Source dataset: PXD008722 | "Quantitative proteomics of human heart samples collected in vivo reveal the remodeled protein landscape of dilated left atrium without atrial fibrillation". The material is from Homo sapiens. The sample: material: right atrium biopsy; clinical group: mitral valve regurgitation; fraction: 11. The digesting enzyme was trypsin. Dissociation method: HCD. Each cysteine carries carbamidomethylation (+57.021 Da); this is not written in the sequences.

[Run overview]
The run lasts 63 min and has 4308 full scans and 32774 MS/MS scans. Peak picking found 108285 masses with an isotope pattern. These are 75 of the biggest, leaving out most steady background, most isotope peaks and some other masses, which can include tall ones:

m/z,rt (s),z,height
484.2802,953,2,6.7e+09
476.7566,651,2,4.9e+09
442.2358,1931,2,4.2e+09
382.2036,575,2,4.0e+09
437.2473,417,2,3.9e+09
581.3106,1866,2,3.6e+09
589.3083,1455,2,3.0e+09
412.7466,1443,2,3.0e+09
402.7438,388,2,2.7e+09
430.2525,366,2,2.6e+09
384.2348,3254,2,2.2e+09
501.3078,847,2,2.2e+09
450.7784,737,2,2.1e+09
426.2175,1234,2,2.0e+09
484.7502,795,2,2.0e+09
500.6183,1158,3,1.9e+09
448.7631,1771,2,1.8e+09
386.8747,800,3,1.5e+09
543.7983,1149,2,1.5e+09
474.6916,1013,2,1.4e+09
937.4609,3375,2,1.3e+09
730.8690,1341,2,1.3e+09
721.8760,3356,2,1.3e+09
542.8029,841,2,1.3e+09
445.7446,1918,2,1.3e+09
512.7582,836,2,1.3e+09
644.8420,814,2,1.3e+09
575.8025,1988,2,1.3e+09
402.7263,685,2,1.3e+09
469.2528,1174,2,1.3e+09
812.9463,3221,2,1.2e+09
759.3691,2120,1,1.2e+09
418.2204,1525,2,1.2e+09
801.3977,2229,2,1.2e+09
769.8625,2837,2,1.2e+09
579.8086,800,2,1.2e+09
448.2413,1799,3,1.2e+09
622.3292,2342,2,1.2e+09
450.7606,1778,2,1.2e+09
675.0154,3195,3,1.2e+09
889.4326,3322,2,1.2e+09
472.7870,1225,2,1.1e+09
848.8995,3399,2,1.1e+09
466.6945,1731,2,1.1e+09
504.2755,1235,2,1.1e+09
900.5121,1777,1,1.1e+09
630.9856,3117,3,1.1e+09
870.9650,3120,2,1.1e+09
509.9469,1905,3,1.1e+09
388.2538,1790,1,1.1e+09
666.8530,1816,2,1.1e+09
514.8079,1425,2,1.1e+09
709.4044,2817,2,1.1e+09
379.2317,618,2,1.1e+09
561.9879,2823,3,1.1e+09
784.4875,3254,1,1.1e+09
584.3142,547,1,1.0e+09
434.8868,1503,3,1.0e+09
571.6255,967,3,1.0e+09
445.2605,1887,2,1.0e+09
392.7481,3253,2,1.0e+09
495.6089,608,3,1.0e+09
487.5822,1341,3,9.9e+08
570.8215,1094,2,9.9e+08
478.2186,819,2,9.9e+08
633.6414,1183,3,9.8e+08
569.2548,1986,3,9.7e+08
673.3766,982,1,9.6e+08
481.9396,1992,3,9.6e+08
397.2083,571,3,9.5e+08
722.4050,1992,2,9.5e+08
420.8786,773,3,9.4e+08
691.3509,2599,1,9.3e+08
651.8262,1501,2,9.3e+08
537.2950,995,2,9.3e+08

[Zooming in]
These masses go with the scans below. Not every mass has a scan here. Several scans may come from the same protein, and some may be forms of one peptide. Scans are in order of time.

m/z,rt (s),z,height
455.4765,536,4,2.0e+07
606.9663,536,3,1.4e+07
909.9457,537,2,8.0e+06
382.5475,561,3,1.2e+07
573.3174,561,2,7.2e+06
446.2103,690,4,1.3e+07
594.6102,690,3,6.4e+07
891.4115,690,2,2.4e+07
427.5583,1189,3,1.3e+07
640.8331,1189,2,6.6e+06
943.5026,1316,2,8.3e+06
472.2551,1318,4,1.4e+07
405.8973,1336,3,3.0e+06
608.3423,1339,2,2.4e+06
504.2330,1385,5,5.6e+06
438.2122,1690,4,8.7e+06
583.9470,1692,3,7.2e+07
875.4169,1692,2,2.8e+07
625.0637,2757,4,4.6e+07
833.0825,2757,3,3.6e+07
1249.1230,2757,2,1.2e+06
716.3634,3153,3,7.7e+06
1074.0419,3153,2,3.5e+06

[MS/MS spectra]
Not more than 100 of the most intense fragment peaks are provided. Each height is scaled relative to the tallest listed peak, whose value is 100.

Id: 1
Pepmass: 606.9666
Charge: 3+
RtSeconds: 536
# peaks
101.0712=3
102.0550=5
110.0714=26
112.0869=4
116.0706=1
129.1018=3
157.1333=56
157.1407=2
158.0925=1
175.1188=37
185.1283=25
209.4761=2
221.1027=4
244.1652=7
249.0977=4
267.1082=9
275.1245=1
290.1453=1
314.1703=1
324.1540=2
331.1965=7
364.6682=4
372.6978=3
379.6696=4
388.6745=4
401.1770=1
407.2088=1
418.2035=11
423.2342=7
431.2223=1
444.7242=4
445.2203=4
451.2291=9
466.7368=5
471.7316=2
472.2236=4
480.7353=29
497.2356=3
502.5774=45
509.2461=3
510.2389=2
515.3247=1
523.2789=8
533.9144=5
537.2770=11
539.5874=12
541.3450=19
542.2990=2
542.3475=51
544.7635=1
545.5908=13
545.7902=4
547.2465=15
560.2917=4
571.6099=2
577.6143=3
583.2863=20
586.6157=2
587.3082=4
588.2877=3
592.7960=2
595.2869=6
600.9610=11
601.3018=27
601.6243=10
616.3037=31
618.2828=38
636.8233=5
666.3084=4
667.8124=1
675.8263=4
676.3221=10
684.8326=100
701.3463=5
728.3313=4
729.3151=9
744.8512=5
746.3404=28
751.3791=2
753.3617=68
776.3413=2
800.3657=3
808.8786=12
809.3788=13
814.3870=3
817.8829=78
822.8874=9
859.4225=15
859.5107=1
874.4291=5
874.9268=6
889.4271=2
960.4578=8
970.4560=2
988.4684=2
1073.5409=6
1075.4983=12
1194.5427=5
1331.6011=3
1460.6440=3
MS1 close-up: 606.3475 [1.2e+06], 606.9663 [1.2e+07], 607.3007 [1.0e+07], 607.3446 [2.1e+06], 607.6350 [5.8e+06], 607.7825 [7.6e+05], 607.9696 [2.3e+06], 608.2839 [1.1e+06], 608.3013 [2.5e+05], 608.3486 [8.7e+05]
Fragment assignments:
684.8326	y11 2+
817.8829	y13 2+
753.3617	y12 2+
157.1333	a2
502.5774	y12 3+
618.2828	y5
175.1188	y1
616.3037	y10 2+
480.7353	b8 2+
746.3404	y6
601.3018	b10 2+
110.0714	H immonium
185.1283	b2
583.2863	y14 3+
859.4225	y7
547.2465	y4
809.3788	y13-H2O 2+ isotope
545.5908	y13 3+
808.8786	y13-H2O 2+
1075.4983	y9
418.2035	y3
537.2770	b9 2+
600.9610	prec-H2O 3+
676.3221	y11-NH3 2+
822.8874	b14 2+
267.1082	internal EH
729.3151	y6-NH3
451.2291	b4
960.4578	b8
423.2342	a4
874.9268	y14 2+ isotope
1073.5409	b9
701.3463	b12 2+
636.8233	b11 2+
874.4291	y14 2+
102.0550	E immonium
744.8512	y12-NH3 2+
728.3313	y6-H2O
112.0869	R-NH3 immonium
560.2917	a5
472.2236	b8-NH3 2+
249.0977	internal EH-H2O
675.8263	y11-H2O 2+
364.6682	y6-H2O 2+
814.3870	b7-NH3
588.2877	b5
372.6978	b6 2+
101.0712	Q immonium
592.7960	b10-NH3 2+
510.2389	internal HRSE
988.4684	y8
471.7316	b8-H2O 2+
970.4560	y8-H2O
407.2088	b7-H2O 2+
314.1703	b3
431.2223	internal HHR
290.1453	y2
158.0925	y1-NH3
401.1770	y3-NH3
275.1245	internal HH
Assignment: ALEHHRSEIQAEQDR (99%)
From: MICOS complex subunit MIC60 (IMMT, Q16891)

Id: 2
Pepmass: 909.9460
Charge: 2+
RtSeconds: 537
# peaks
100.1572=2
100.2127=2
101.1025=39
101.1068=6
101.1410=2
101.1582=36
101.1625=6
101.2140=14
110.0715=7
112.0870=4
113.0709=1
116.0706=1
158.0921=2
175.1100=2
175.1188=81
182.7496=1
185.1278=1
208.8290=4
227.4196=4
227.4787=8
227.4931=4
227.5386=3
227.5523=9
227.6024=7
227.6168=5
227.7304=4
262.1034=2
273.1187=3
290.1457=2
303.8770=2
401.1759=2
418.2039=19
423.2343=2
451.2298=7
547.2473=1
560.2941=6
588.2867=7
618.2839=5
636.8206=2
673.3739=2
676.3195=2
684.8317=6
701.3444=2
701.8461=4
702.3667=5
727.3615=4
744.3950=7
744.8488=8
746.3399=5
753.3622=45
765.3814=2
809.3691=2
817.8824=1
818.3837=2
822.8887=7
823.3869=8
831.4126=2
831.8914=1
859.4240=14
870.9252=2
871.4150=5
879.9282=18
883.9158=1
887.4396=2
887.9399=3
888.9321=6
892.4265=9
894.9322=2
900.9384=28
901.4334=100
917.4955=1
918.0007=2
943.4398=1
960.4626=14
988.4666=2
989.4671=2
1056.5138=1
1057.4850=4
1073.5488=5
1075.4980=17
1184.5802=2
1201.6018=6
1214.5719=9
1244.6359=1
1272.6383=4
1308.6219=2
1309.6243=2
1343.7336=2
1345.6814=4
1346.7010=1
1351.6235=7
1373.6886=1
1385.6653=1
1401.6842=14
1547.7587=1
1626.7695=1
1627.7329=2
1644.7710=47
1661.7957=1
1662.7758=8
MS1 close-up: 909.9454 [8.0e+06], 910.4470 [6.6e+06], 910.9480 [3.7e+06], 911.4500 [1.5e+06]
Same neutral mass as scan 1, at another charge and at about the same time. Recurring here: that scan's y5, y6, y7, y8, y9, y11 2+, y12 2+ and y13 2+.
Fragment assignments:
901.4334	prec-NH3 2+
175.1188	y1
1644.7710	b14
753.3622	y12 2+
900.9384	prec-H2O 2+
418.2039	y3
1075.4980	y9
1401.6842	b12
960.4626	b8
859.4240	y7
1214.5719	y10-NH3
744.8488	y12-NH3 2+
823.3869	b14 2+ isotope
1351.6235	y11-NH3
451.2298	b4
110.0715	H immonium
744.3950	b6
588.2867	b5
822.8887	b14 2+
560.2941	a5
684.8317	y11 2+
1201.6018	b10
1073.5488	b9
746.3399	y6
618.2839	y5
1057.4850	y9-H2O
727.3615	b6-NH3
112.0870	R-NH3 immonium
1272.6383	b11
273.1187	y2-NH3
158.0921	y1-NH3
676.3195	y11-NH3 2+
423.2343	a4
290.1457	y2
401.1759	y3-NH3
818.3837	y13 2+ isotope
636.8206	b11 2+
765.3814	b13 2+
701.3444	b12 2+
1627.7329	b14-NH3
989.4671	y8 isotope
831.4126	b7
988.4666	y8
1184.5802	b10-NH3
809.3691	y13-NH3 2+
547.2473	y4
943.4398	b8-NH3
1373.6886	a12
1056.5138	b9-NH3
185.1278	b2
1626.7695	b14-H2O
817.8824	y13 2+
Assignment: ALEHHRSEIQAEQDR (99%)
From: MICOS complex subunit MIC60 (IMMT, Q16891)

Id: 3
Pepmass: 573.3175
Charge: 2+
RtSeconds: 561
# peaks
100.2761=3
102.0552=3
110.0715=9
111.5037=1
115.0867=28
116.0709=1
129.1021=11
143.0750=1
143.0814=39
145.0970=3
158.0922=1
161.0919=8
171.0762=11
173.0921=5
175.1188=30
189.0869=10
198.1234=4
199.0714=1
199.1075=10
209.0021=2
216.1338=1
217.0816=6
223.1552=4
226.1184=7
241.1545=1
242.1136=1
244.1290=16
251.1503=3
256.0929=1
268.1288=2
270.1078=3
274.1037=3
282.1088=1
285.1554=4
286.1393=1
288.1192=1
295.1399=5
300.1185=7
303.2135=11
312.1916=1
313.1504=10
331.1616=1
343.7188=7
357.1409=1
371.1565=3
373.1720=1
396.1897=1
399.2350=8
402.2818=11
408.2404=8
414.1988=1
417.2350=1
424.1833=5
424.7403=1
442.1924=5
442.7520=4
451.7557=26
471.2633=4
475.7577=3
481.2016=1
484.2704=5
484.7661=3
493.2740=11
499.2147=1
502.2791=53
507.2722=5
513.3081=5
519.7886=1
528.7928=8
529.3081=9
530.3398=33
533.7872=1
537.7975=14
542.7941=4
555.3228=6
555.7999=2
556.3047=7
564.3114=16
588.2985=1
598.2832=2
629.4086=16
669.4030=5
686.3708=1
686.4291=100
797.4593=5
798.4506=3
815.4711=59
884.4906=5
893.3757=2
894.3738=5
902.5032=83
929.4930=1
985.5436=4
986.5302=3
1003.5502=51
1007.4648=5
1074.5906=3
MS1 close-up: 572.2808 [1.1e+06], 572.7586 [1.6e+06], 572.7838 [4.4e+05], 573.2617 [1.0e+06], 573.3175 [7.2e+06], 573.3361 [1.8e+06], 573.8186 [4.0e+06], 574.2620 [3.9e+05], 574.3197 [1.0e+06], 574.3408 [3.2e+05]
Fragment assignments:
686.4291	y6
902.5032	y8
815.4711	y7
502.2791	y9 2+
1003.5502	y9
143.0814	b2
530.3398	y4
175.1188	y1
115.0867	a2
451.7557	y8 2+
244.1290	b3
564.3114	prec-H2O 2+
629.4086	y5
537.7975	y10 2+
493.2740	y9-H2O 2+
171.0762	internal TS-H2O
303.2135	y2
402.2818	y3
313.1504	b4-H2O
189.0869	internal TS
528.7928	y10-H2O 2+
408.2404	y7 2+
161.0919	internal TS-CO
399.2350	y7-H2O 2+
343.7188	y6 2+
226.1184	b3-H2O
217.0816	internal SE
669.4030	y6-NH3
884.4906	y8-H2O
173.0921	internal AT
797.4593	y7-H2O
513.3081	y4-NH3
442.1924	b5-H2O
442.7520	y8-H2O 2+
285.1554	internal GVQ
985.5436	y9-H2O
1074.5906	y10
274.1037	internal SEG
798.4506	y7-NH3
102.0552	E immonium
145.0970	internal AT-CO
986.5302	y9-NH3
598.2832	b7-H2O
268.1288	internal EGV-H2O
158.0922	y1-NH3
414.1988	internal EGVQ
216.1338	a3
286.1393	internal EGV
199.0714	internal SE-H2O
256.0929	internal SEG-H2O
331.1616	b4
373.1720	internal SEGV
499.2147	b6-H2O
Assignment: AATSEGVQVKR (99%)
From: Methyl-CpG-binding protein 2 (MECP2, P51608)

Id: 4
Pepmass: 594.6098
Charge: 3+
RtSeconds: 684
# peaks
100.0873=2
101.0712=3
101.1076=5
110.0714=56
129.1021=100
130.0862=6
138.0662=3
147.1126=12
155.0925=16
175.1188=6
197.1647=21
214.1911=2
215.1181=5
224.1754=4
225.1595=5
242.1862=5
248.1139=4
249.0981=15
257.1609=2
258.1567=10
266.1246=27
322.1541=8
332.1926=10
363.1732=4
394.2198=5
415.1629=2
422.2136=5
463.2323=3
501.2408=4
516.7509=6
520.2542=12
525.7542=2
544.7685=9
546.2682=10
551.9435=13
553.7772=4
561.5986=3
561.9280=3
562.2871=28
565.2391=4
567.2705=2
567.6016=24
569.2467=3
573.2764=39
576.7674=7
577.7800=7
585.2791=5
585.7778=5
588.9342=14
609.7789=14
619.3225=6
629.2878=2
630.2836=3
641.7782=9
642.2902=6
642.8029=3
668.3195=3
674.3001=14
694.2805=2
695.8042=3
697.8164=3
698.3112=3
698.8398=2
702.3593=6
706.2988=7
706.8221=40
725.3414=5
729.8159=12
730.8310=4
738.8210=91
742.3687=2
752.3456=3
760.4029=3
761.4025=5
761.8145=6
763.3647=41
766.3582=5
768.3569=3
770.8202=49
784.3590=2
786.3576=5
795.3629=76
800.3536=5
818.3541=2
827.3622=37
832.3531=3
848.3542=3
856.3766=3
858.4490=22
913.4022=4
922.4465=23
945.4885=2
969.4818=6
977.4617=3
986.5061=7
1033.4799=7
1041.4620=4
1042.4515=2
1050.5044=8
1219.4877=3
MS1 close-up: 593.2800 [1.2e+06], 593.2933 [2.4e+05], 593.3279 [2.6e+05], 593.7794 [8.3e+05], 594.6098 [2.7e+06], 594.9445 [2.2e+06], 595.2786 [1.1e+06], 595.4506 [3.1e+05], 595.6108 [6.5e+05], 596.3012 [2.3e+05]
Fragment assignments:
738.8210	y12-CH4SO 2+
795.3629	y13-CH4SO 2+
770.8202	y12 2+
573.2764	prec-CH4SO 3+
827.3622	y13 2+
674.3001	y11-CH4SO 2+
588.9342	prec-NH3 3+
609.7789	y10-CH4SO 2+
258.1567	y2-CH4SO
544.7685	b9 2+
641.7782	y10 2+
322.1541	y2
706.2988	y11 2+
175.1188	y1
761.8145	y12-H2O 2+
101.1076	a1
225.1595	b2-NH3
242.1862	b2
730.8310	b12 2+
565.2391	y4
224.1754	b2-H2O
501.2408	y4-CH4SO
848.3542	y7-CH4SO
630.2836	y5-CH4SO
214.1911	a2
694.2805	y5
818.3541	y13-H2O 2+
Assignment: KIEEVRDAM[Oxidation]ENEM[Oxidation]R (99%)
From: MICOS complex subunit MIC60 (IMMT, Q16891)

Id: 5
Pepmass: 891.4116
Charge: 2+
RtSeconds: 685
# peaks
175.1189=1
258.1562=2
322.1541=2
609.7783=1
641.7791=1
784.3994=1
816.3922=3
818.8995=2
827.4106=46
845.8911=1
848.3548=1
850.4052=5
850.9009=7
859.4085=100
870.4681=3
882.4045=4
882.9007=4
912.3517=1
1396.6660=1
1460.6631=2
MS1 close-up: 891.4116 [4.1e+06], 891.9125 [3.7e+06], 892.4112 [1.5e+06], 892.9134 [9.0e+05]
Same neutral mass as scan 4, at another charge and at about the same time. Recurring here: that scan's y1, y2 and y10 2+.
Fragment assignments:
859.4085	prec-CH4SO 2+
882.9007	prec-NH3 2+
882.4045	prec-H2O 2+
870.4681	b7
322.1541	y2
258.1562	y2-CH4SO
1460.6631	b12
848.3548	y7-CH4SO
175.1189	y1
1396.6660	b12-CH4SO
609.7783	y10-CH4SO 2+
641.7791	y10 2+
912.3517	y7
Assignment: KIEEVRDAM[Oxidation]ENEM[Oxidation]R (90%)
From: MICOS complex subunit MIC60 (IMMT, Q16891)

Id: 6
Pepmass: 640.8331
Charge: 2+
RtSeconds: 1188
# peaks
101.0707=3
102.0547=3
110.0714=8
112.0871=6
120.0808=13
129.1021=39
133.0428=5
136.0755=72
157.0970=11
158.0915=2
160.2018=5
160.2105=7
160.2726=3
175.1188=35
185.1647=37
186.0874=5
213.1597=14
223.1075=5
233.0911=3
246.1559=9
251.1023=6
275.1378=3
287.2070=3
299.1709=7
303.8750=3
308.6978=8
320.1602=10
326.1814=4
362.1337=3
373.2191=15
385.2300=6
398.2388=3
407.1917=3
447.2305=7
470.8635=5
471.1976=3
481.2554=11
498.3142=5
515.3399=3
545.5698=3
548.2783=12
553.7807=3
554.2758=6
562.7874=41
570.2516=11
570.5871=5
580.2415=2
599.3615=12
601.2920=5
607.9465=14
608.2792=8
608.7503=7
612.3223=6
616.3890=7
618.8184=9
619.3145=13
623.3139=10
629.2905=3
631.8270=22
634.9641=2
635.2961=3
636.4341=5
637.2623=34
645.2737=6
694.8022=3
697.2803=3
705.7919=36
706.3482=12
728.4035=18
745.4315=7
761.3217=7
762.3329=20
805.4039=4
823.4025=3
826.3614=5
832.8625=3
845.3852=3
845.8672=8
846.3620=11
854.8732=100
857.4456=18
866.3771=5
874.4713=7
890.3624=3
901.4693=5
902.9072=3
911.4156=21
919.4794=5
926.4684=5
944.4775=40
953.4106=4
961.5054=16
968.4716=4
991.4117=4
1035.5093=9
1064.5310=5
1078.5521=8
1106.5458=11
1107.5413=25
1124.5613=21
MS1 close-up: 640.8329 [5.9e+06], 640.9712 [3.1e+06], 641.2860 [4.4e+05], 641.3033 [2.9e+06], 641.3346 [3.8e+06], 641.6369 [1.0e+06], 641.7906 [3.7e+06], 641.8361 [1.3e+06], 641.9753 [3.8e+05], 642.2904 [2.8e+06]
Fragment assignments:
136.0755	Y immonium
562.7874	y9 2+
944.4775	y8-NH3
129.1021	a2
175.1188	y1
1107.5413	y9-NH3
631.8270	prec-H2O 2+
1124.5613	y9
728.4035	y6-NH3
857.4456	y7-NH3
961.5054	y8
373.2191	y6 2+
599.3615	y5-NH3
481.2554	y8 2+
157.0970	b2
1106.5458	b10
320.1602	b3
1035.5093	b9
246.1559	y2
1078.5521	a10
308.6978	y5 2+
874.4713	y7
616.3890	y5
745.4315	y6
612.3223	y10 2+
251.1023	internal YS
554.2758	y9-NH3 2+
112.0871	R-NH3 immonium
385.2300	y3-NH3
498.3142	y4-NH3
223.1075	internal YS-CO
407.1917	b4
515.3399	y4
233.0911	internal YS-H2O
102.0547	E immonium
553.7807	b10 2+
158.0915	y1-NH3
Assignment: GVYSEETLRAR (99%)
From: MICOS complex subunit MIC60 (IMMT, Q16891)

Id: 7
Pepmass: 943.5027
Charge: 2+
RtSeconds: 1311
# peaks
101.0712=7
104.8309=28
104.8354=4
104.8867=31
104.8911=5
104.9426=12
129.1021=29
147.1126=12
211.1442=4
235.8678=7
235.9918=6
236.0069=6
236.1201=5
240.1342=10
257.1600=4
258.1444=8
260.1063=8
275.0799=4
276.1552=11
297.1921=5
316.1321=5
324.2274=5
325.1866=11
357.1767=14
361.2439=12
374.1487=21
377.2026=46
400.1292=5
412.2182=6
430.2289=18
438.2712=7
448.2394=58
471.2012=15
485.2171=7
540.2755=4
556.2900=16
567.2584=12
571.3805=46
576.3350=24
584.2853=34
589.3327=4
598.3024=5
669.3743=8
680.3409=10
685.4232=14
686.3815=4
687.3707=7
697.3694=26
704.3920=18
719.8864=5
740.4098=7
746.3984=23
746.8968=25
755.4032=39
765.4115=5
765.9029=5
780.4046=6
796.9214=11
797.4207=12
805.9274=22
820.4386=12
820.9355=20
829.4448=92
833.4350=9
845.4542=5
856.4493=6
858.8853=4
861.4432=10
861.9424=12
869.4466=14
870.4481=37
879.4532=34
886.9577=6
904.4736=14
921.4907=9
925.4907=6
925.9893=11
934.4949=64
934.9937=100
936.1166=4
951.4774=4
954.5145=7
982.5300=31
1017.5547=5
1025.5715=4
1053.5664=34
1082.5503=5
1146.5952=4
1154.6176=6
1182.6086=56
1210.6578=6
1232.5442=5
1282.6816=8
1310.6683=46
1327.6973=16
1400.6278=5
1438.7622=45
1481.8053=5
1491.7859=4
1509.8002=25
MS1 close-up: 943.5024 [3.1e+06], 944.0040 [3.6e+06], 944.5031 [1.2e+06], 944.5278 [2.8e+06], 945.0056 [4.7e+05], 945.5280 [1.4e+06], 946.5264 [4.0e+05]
Fragment assignments:
934.9937	prec-NH3 2+
829.4448	y14 2+
934.4949	prec-H2O 2+
448.2394	y4
1182.6086	b10
377.2026	y3
1310.6683	b11
1438.7622	b12
755.4032	b13 2+
870.4481	b15 2+
1053.5664	b9
982.5300	b8
129.1021	y1-H2O
746.8968	b13-NH3 2+
1509.8002	b13
576.3350	y5
746.3984	b13-H2O 2+
805.9274	b14 2+
820.9355	y14-NH3 2+
430.2289	y4-H2O
704.3920	y6
869.4466	b7
904.4736	y8
357.1767	b3
820.4386	y14-H2O 2+
147.1126	y1
797.4207	b14-NH3 2+
861.9424	b15-NH3 2+
796.9214	b14-H2O 2+
276.1552	y2
861.4432	b15-H2O 2+
833.4350	y7
258.1444	y2-H2O
740.4098	b6
101.0712	Q immonium
687.3707	y6-NH3
886.9577	y15 2+
1154.6176	a10
765.4115	y13 2+
1481.8053	a13
1017.5547	y9
719.8864	b12 2+
1025.5715	a9
1146.5952	y10
1491.7859	b13-H2O
257.1600	internal QK
686.3815	y6-H2O
Assignment: IDQLNRELAEQKATEK (99%)
From: MICOS complex subunit MIC60 (IMMT, Q16891)

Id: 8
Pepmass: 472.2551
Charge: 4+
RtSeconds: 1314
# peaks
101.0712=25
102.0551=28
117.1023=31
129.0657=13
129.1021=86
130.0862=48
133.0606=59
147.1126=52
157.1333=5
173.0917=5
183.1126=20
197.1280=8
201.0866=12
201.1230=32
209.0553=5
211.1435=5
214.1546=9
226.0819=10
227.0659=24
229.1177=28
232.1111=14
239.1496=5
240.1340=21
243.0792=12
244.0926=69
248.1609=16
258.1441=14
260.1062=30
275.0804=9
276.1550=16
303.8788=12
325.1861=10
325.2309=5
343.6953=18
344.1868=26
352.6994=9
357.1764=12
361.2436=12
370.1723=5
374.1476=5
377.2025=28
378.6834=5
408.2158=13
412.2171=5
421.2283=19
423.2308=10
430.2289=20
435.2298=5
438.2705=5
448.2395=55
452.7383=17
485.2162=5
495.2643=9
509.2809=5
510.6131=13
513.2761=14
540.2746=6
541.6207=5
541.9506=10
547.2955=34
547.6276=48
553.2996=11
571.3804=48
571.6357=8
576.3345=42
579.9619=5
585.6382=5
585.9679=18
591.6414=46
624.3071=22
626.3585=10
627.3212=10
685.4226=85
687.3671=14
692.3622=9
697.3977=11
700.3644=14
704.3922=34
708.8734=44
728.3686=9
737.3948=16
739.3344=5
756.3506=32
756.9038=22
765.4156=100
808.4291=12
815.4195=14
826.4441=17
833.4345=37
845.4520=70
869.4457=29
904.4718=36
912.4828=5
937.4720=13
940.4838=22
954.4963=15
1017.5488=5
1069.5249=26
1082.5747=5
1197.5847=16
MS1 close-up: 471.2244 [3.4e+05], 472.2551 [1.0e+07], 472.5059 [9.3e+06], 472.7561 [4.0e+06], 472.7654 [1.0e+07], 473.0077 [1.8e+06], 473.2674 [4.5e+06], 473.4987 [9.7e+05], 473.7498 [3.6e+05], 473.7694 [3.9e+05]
Same neutral mass as scan 7, in a different charge state and at about the same time. The peaks in common include scan 7's y3, y4, y5, y6, y7, y8, y9 and y13 2+.
Fragment assignments:
765.4156	y13 2+
129.1021	y1-H2O
244.0926	internal DQ
448.2395	y4
147.1126	y1
130.0862	y1-NH3
591.6414	y15 3+
708.8734	y12 2+
576.3345	y5
833.4345	y7
904.4718	y8
704.3922	y6
201.1230	a2
869.4457	b7
102.0551	E immonium
229.1177	b2
377.2025	y3
344.1868	y6-NH3 2+
101.0712	Q immonium
756.9038	y13-NH3 2+
430.2289	y4-H2O
343.6953	y6-H2O 2+
452.7383	y8 2+
276.1550	y2
687.3671	y6-NH3
258.1441	y2-H2O
815.4195	y7-H2O
513.2761	internal LNRE
700.3644	y12-NH3 2+
408.2158	y7-H2O 2+
510.6131	y13 3+
357.1764	b3
201.0866	internal AE
553.2996	y14 3+
352.6994	y6 2+
173.0917	internal AT
509.2809	y9 2+
435.2298	b7 2+
1017.5488	y9
Assignment: IDQLNRELAEQKATEK (99%)
From: MICOS complex subunit MIC60 (IMMT, Q16891)

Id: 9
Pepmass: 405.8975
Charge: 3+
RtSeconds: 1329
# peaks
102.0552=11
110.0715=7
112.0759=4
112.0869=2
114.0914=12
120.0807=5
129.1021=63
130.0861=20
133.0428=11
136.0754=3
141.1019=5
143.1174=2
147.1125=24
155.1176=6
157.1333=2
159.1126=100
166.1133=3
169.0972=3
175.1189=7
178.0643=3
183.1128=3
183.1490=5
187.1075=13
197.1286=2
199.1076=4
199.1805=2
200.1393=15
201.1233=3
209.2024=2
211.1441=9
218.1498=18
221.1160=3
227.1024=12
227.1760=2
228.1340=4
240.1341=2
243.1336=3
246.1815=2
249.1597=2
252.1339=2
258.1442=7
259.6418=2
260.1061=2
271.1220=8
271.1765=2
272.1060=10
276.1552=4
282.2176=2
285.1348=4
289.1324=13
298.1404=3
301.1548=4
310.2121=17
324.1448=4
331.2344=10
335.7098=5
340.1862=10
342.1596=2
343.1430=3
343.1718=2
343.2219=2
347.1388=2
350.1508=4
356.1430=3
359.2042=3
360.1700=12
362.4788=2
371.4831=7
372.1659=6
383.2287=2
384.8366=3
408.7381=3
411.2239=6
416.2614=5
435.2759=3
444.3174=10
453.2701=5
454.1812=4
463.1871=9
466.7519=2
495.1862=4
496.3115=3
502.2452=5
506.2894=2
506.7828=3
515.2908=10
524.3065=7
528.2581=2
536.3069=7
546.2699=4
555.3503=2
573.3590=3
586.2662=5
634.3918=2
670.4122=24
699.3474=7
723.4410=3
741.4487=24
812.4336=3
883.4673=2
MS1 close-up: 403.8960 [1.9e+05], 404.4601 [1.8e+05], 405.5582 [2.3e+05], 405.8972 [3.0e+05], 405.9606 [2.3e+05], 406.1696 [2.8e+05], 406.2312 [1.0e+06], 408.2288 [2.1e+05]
Fragment assignments:
159.1126	a2
129.1021	y1-H2O
741.4487	y7
670.4122	y6
147.1125	y1
130.0861	y1-NH3
218.1498	y2
200.1393	y2-H2O
187.1075	b2
360.1700	internal CKA
102.0552	E immonium
133.0428	C(cam) immonium
340.1862	internal PEL
515.2908	y9 2+
331.2344	y3
444.3174	y4
524.3065	internal PELLA
411.2239	internal APEL
453.2701	internal PELL
335.7098	y6 2+
546.2699	b5
573.3590	y5
435.2759	y8 2+
298.1404	internal APE
169.0972	b2-H2O
506.7828	y9-NH3 2+
723.4410	y7-H2O
201.1233	y2-NH3
555.3503	y5-H2O
506.2894	y9-H2O 2+
347.1388	b3
528.2581	b5-H2O
Assignment: SVCKAPELLAK (99%)
From: Cullin-2 (CUL2, Q13617)

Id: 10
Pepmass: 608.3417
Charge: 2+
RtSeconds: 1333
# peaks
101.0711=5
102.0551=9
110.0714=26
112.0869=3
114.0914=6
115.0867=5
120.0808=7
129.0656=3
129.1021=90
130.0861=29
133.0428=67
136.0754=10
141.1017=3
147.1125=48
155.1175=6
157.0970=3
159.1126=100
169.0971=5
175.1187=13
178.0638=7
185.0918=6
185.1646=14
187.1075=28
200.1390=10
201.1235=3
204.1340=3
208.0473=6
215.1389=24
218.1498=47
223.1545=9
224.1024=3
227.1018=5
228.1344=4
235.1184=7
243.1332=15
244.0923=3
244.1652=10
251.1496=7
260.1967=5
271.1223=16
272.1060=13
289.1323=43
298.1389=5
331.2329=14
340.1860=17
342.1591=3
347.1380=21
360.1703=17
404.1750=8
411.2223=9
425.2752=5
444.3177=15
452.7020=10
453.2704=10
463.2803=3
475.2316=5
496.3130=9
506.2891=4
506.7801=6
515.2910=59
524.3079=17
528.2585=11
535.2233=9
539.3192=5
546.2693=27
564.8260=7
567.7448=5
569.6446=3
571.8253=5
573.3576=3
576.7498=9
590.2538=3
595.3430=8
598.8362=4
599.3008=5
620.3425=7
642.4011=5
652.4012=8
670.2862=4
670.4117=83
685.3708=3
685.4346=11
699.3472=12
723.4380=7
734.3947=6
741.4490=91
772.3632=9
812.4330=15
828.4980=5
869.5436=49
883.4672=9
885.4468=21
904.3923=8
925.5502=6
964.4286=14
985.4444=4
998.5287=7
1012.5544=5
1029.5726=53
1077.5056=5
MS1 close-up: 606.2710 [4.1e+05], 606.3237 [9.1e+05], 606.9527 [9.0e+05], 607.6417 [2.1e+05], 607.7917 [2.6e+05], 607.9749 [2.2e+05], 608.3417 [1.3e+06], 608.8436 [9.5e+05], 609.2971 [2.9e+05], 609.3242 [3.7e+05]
Same neutral mass as scan 9, in a different charge state and at about the same time. Shared peaks include scan 9's y1, y2, y3, y4, y5, y6, y7 and y9 2+.
Fragment assignments:
159.1126	a2
741.4490	y7
129.1021	y1-H2O
670.4117	y6
133.0428	C(cam) immonium
515.2910	y9 2+
1029.5726	y9
869.5436	y8
147.1125	y1
218.1498	y2
289.1323	internal CK
130.0861	y1-NH3
187.1075	b2
546.2693	b5
215.1389	internal EL-CO
347.1380	b3
885.4468	b8
360.1703	internal CKA
524.3079	internal PELLA
340.1860	internal PEL
444.3177	y4
243.1332	internal EL
331.2329	y3
528.2585	b5-H2O
200.1390	y2-H2O
453.2704	internal PELL
102.0551	E immonium
772.3632	b7
411.2223	internal APEL
652.4012	y6-H2O
998.5287	b9
723.4380	y7-H2O
564.8260	y10 2+
506.7801	y9-NH3 2+
227.1018	internal PE
169.0971	b2-H2O
1012.5544	y9-NH3
475.2316	b4
298.1389	internal APE
506.2891	y9-H2O 2+
201.1235	y2-NH3
573.3576	y5
Assignment: SVCKAPELLAK (99%)
From: Cullin-2 (CUL2, Q13617)

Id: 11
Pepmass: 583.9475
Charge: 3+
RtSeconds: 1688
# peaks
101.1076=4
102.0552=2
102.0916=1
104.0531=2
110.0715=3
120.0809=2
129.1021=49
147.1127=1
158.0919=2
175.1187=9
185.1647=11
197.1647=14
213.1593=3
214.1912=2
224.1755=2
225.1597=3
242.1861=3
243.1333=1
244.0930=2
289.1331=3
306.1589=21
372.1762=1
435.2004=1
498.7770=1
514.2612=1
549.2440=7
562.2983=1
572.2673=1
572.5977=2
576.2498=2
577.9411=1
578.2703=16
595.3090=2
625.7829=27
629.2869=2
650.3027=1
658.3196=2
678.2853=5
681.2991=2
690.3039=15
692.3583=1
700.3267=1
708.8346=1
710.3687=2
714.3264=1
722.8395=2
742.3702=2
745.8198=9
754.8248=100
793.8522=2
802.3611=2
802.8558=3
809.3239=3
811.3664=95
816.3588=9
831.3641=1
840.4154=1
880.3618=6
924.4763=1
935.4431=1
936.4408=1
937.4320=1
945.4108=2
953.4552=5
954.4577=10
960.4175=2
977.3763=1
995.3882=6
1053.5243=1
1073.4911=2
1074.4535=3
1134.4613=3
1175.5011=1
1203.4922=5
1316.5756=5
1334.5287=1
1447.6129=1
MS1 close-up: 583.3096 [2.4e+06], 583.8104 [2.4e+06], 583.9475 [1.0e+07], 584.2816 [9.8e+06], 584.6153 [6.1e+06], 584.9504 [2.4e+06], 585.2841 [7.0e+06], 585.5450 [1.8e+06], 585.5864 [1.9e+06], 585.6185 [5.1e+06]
Against scan 4, the neutral mass is about 31.99 Da lighter. The peaks in common include scan 4's b2 and y1. Shifted by that mass, divided by the ion's charge: that scan's y10 2+ to 625.7829, y11 2+ to 690.3039, y12 2+ to 754.8248, y13 2+ to 811.3664.
Fragment assignments:
754.8248	y12 2+
811.3664	y13 2+
625.7829	y10 2+
306.1589	y2
578.2703	prec-NH3 3+
690.3039	y11 2+
745.8198	y12-H2O 2+
175.1187	y1
549.2440	y4
880.3618	y7
995.3882	y8
678.2853	y5
101.1076	a1
809.3239	y6
225.1597	b2-NH3
802.8558	y13-NH3 2+
1134.4613	y9-NH3
242.1861	b2
289.1331	y2-NH3
104.0531	M immonium
214.1912	a2
802.3611	y13-H2O 2+
576.2498	y9 2+
102.0552	E immonium
658.3196	b11 2+
224.1755	b2-H2O
722.8395	b12 2+
244.0930	internal EN
681.2991	y11-H2O 2+
158.0919	y1-NH3
243.1333	internal IE
714.3264	b12-NH3 2+
435.2004	y3
977.3763	y8-H2O
372.1762	internal IEE
577.9411	prec-H2O 3+
924.4763	b8-NH3
514.2612	internal EEVR
Assignment: KIEEVRDAMENEMR (99%)
From: MICOS complex subunit MIC60 (IMMT, Q16891)

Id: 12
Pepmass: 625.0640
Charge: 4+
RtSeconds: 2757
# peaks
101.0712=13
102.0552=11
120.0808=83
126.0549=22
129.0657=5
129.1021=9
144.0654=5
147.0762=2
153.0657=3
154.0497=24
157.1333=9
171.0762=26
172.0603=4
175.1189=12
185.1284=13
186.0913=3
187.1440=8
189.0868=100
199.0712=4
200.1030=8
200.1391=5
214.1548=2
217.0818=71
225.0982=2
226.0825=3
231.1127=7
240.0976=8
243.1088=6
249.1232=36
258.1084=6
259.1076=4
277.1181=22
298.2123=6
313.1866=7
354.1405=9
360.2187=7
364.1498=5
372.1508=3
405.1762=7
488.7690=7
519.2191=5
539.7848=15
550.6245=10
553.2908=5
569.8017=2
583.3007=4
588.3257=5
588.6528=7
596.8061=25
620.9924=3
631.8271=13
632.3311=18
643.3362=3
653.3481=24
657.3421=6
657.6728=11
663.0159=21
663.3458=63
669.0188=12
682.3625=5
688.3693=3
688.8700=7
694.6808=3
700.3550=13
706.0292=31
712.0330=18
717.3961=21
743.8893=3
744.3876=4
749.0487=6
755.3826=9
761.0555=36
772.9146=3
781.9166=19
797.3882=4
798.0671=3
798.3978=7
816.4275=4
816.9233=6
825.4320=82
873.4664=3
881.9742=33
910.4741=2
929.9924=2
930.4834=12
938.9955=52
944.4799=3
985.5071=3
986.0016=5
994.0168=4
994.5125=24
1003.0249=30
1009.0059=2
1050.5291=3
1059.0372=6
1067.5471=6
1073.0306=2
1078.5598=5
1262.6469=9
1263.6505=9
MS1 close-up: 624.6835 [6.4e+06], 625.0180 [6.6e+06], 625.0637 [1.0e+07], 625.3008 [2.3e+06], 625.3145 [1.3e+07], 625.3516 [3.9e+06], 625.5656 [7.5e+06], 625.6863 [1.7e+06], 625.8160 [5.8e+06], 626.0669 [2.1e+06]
Fragment assignments:
189.0868	a2
120.0808	F immonium
825.4320	y13 2+
217.0818	b2
938.9955	y15 2+
249.1232	internal EF-CO
761.0555	y18 3+
881.9742	y14 2+
1003.0249	y16 2+
596.8061	y9 2+
653.3481	y10 2+
994.5125	y16-NH3 2+
277.1181	internal EF
717.3961	y11 2+
781.9166	y12 2+
712.0330	y17 3+
101.0712	Q immonium
669.0188	y16 3+
930.4834	y15-NH3 2+
175.1189	y1
102.0552	E immonium
550.6245	y13 3+
354.1405	internal EQN-H2O
240.0976	internal EQ-H2O
488.7690	y7 2+
360.2187	y5 2+
405.1762	internal FEQ
1067.5471	y17 2+
816.9233	y13-NH3 2+
243.1088	internal QN
1059.0372	y17-NH3 2+
258.1084	internal EQ
364.1498	b3
519.2191	internal FEQN
553.2908	y8 2+
816.4275	y13-H2O 2+
994.0168	y16-H2O 2+
199.0712	b2-H2O
259.1076	internal EF-H2O
873.4664	y14-NH3 2+
372.1508	internal EQN
772.9146	y12-H2O 2+
929.9924	y15-H2O 2+
Assignment: SEFEQNLSEKLSEQELQFRR (99%)
From: MICOS complex subunit MIC60 (IMMT, Q16891)
Likely interfering peptide: ALIAQLPSPAIDHEQLR (3+, m/z 624.68): b2 185.1284, b3 298.2123, y5 682.3625, y6 797.3882, y7 910.4741, y9 1078.5598, y11 1262.6469

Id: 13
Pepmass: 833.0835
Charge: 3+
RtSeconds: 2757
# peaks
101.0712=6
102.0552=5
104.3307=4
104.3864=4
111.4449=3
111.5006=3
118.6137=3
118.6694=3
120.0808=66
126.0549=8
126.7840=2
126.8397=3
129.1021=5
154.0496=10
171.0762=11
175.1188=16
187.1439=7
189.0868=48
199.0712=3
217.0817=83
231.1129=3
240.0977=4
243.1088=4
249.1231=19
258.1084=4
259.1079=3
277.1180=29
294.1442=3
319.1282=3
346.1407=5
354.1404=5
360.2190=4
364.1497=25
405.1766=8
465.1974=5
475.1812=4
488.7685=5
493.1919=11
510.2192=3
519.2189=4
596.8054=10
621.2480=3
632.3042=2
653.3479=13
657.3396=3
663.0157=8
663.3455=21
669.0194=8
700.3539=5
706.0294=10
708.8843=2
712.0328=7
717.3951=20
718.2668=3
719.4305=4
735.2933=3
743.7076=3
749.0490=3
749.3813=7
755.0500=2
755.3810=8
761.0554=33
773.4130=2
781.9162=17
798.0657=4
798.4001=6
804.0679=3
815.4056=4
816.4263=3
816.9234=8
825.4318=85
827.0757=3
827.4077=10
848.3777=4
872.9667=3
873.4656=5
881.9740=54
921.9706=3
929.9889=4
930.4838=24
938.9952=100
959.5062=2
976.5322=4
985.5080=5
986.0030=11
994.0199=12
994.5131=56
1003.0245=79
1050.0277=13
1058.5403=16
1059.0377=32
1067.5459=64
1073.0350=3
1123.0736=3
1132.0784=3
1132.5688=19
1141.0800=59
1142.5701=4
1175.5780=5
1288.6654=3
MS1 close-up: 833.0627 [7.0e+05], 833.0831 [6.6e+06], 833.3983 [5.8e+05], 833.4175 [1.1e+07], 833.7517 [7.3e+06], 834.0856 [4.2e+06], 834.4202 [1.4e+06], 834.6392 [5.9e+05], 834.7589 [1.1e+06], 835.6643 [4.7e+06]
Same neutral mass as scan 12, in a different charge state and at about the same time. Shared peaks include that scan's y12 2+, y13 2+, y14 2+, y15 2+, y16 2+, y17 2+, y17 3+ and y18 3+.
Fragment assignments:
938.9952	y15 2+
825.4318	y13 2+
217.0817	b2
1003.0245	y16 2+
120.0808	F immonium
1067.5459	y17 2+
1141.0800	y18 2+
994.5131	y16-NH3 2+
881.9740	y14 2+
189.0868	a2
761.0554	y18 3+
1059.0377	y17-NH3 2+
277.1180	internal EF
364.1497	b3
930.4838	y15-NH3 2+
717.3951	y11 2+
249.1231	internal EF-CO
1132.5688	y18-NH3 2+
781.9162	y12 2+
175.1188	y1
1058.5403	y17-H2O 2+
653.3479	y10 2+
994.0199	y16-H2O 2+
493.1919	b4
827.4077	prec-NH3 3+
596.8054	y9 2+
405.1766	internal FEQ
816.9234	y13-NH3 2+
712.0328	y17 3+
101.0712	Q immonium
488.7685	y7 2+
873.4656	y14-NH3 2+
346.1407	b3-H2O
102.0552	E immonium
1175.5780	y9-NH3
465.1974	a4
719.4305	y5
258.1084	internal EQ
976.5322	y7
243.1088	internal QN
360.2190	y5 2+
929.9889	y15-H2O 2+
848.3777	b7
475.1812	b4-H2O
240.0977	internal EQ-H2O
519.2189	internal FEQN
804.0679	y19 3+
1288.6654	y10-NH3
827.0757	prec-H2O 3+
259.1079	internal EF-H2O
735.2933	b6
718.2668	b6-NH3
816.4263	y13-H2O 2+
872.9667	y14-H2O 2+
1132.0784	y18-H2O 2+
199.0712	b2-H2O
621.2480	b5
708.8843	y11-NH3 2+
959.5062	y7-NH3
Assignment: SEFEQNLSEKLSEQELQFRR (99%)
From: MICOS complex subunit MIC60 (IMMT, Q16891)

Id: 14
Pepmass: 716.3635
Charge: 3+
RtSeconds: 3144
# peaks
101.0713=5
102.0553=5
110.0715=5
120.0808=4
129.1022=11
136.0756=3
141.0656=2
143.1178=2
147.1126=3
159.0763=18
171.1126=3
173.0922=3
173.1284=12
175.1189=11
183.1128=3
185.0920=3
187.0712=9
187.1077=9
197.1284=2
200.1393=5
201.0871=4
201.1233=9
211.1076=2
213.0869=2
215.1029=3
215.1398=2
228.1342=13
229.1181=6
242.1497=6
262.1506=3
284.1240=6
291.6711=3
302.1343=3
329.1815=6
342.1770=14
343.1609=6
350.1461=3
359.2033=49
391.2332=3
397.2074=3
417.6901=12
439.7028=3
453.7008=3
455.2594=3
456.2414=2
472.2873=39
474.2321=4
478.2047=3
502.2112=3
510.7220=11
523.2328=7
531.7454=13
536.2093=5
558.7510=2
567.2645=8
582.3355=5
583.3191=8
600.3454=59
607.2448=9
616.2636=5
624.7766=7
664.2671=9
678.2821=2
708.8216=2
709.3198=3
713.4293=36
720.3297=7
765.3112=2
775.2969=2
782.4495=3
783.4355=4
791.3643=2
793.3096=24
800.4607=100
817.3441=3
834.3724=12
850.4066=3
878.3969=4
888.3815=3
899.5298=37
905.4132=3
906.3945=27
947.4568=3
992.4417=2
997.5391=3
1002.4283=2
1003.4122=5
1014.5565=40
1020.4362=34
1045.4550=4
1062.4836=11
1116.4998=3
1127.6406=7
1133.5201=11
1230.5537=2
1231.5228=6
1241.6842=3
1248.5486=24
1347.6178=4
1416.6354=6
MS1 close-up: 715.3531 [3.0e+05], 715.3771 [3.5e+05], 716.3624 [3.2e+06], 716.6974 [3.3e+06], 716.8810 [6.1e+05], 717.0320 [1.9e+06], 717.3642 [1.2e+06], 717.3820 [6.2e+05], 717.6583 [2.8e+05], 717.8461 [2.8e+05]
Fragment assignments:
800.4607	y7
600.3454	y5
359.2033	y3
1014.5565	y9
472.2873	y4
899.5298	y8
713.4293	y6
1020.4362	b9
906.3945	b8
1248.5486	b11
793.3096	b7
159.0763	a2
342.1770	y3-NH3
228.1342	y4-NH3 2+
173.1284	internal SL-CO
510.7220	b9 2+
1133.5201	b10
175.1189	y1
187.1077	internal VS
664.2671	b6
187.0712	b2
201.1233	internal SL
607.2448	internal PDHQE
583.3191	y5-NH3
567.2645	b10 2+
720.3297	internal PDHQEL
624.7766	b11 2+
1127.6406	y10
343.1609	internal NLD
1231.5228	b11-NH3
284.1240	b3
1416.6354	b13-H2O
229.1181	internal LD
242.1497	internal LQ
329.1815	internal SLQ
582.3355	y5-H2O
536.2093	b5
101.0713	Q immonium
102.0553	E immonium
110.0715	H immonium
1003.4122	b9-NH3
616.2636	b11-NH3 2+
783.4355	y7-NH3
1347.6178	b12
878.3969	a8
1241.6842	y11
478.2047	internal PDHQ
453.7008	b8 2+
302.1343	internal DVS
291.6711	y5-H2O 2+
502.2112	b9-NH3 2+
888.3815	b8-H2O
350.1461	internal PDH
782.4495	y7-H2O
1116.4998	b10-NH3
997.5391	y9-NH3
185.0920	internal PS
262.1506	y2
183.1128	internal SL-H2O
215.1029	internal DV
455.2594	y4-NH3
709.3198	b13-NH3 2+
1002.4283	b9-H2O
558.7510	b10-NH3 2+
992.4417	a9
213.0869	internal PD
775.2969	b7-H2O
765.3112	a7
456.2414	internal LNLD
708.8216	b13-H2O 2+
Assignment: DAPDHQELNLDVSLQLPSR (99%)
From: Complement C3 (C3, P01024)

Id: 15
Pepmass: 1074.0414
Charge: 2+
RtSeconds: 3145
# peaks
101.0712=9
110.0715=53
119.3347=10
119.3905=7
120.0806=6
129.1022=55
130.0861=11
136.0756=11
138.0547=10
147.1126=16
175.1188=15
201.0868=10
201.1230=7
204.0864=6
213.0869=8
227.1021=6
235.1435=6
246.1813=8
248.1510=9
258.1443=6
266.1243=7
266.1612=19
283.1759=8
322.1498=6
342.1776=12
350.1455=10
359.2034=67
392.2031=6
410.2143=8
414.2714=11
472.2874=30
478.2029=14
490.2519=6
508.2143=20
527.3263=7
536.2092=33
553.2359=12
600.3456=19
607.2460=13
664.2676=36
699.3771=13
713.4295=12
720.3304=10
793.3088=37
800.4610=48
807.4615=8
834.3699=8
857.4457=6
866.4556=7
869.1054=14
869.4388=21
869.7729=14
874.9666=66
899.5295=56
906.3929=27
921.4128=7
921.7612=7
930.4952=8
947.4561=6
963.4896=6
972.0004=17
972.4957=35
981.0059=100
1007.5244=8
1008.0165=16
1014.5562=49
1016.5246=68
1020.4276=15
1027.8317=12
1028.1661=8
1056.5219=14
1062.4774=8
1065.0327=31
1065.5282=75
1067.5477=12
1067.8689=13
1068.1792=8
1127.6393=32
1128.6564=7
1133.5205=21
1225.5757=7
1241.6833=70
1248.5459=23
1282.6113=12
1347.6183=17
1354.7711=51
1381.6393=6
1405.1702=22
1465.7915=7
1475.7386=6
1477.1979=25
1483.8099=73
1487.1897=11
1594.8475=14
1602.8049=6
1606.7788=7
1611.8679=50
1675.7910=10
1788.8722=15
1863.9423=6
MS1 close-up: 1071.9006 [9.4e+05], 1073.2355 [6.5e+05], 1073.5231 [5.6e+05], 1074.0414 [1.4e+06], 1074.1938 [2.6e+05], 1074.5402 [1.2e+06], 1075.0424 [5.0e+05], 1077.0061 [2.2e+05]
Same neutral mass as scan 14, at another charge and at about the same time. Recurring here: scan 14's y4, y5, y6, y7, y8, y9, y10 and y11.
Fragment assignments:
981.0059	y17 2+
1065.5282	prec-NH3 2+
1483.8099	y13
1241.6833	y11
1016.5246	y18 2+
359.2034	y3
874.9666	y15 2+
899.5295	y8
110.0715	H immonium
1354.7711	y12
1611.8679	y14
1014.5562	y9
800.4610	y7
793.3088	b7
664.2676	b6
972.4957	y17-NH3 2+
536.2092	b5
1127.6393	y10
1065.0327	prec-H2O 2+
472.2874	y4
906.3929	b8
1248.5459	b11
1133.5205	b10
508.2143	a5
600.3456	y5
1347.6183	b12
972.0004	y17-H2O 2+
1008.0165	y18-NH3 2+
175.1188	y1
1020.4276	b9
1788.8722	b16
1594.8475	y14-NH3
478.2029	internal PDHQ
607.2460	internal PDHQE
342.1776	y3-NH3
713.4295	y6
350.1455	internal PDH
720.3304	internal PDHQEL
1675.7910	b15
101.0712	Q immonium
213.0869	internal PD
1007.5244	y18-H2O 2+
266.1243	internal HQ
866.4556	y15-NH3 2+
201.1230	internal SL
1465.7915	y13-H2O
1863.9423	y16
Assignment: DAPDHQELNLDVSLQLPSR (99%)
From: Complement C3 (C3, P01024)

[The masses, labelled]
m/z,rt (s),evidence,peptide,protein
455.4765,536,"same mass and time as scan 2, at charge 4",ALEHHRSEIQAEQDR,IMMT
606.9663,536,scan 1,ALEHHRSEIQAEQDR,IMMT
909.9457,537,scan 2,ALEHHRSEIQAEQDR,IMMT
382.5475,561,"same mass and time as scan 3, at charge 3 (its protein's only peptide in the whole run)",AATSEGVQVKR,MECP2 (rests on one peptide)
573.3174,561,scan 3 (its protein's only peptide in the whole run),AATSEGVQVKR,MECP2 (rests on one peptide)
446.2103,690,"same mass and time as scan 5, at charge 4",KIEEVRDAM[Oxidation]ENEM[Oxidation]R,IMMT
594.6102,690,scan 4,KIEEVRDAM[Oxidation]ENEM[Oxidation]R,IMMT
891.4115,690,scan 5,KIEEVRDAM[Oxidation]ENEM[Oxidation]R,IMMT
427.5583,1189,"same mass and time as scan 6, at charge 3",GVYSEETLRAR,IMMT
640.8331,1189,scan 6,GVYSEETLRAR,IMMT
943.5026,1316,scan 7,IDQLNRELAEQKATEK,IMMT
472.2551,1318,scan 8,IDQLNRELAEQKATEK,IMMT
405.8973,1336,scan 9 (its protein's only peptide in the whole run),SVCKAPELLAK,CUL2 (rests on one peptide)
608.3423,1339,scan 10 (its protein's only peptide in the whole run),SVCKAPELLAK,CUL2 (rests on one peptide)
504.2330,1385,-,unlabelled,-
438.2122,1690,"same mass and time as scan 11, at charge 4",KIEEVRDAMENEMR,IMMT
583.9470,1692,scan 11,KIEEVRDAMENEMR,IMMT
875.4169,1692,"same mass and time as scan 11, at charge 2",KIEEVRDAMENEMR,IMMT
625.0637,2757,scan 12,SEFEQNLSEKLSEQELQFRR,IMMT
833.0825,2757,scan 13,SEFEQNLSEKLSEQELQFRR,IMMT
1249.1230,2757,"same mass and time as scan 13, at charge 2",SEFEQNLSEKLSEQELQFRR,IMMT
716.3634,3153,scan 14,DAPDHQELNLDVSLQLPSR,C3
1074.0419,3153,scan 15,DAPDHQELNLDVSLQLPSR,C3

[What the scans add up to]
- Scans 1, 2, 4, 5, 6, 7, 8, 11, 12 and 13: 5 peptides of MICOS complex subunit MIC60 (IMMT, Q16891). These scans cover residues 412-427, 452-480, 507-526 and 624-634 of its 758 residues.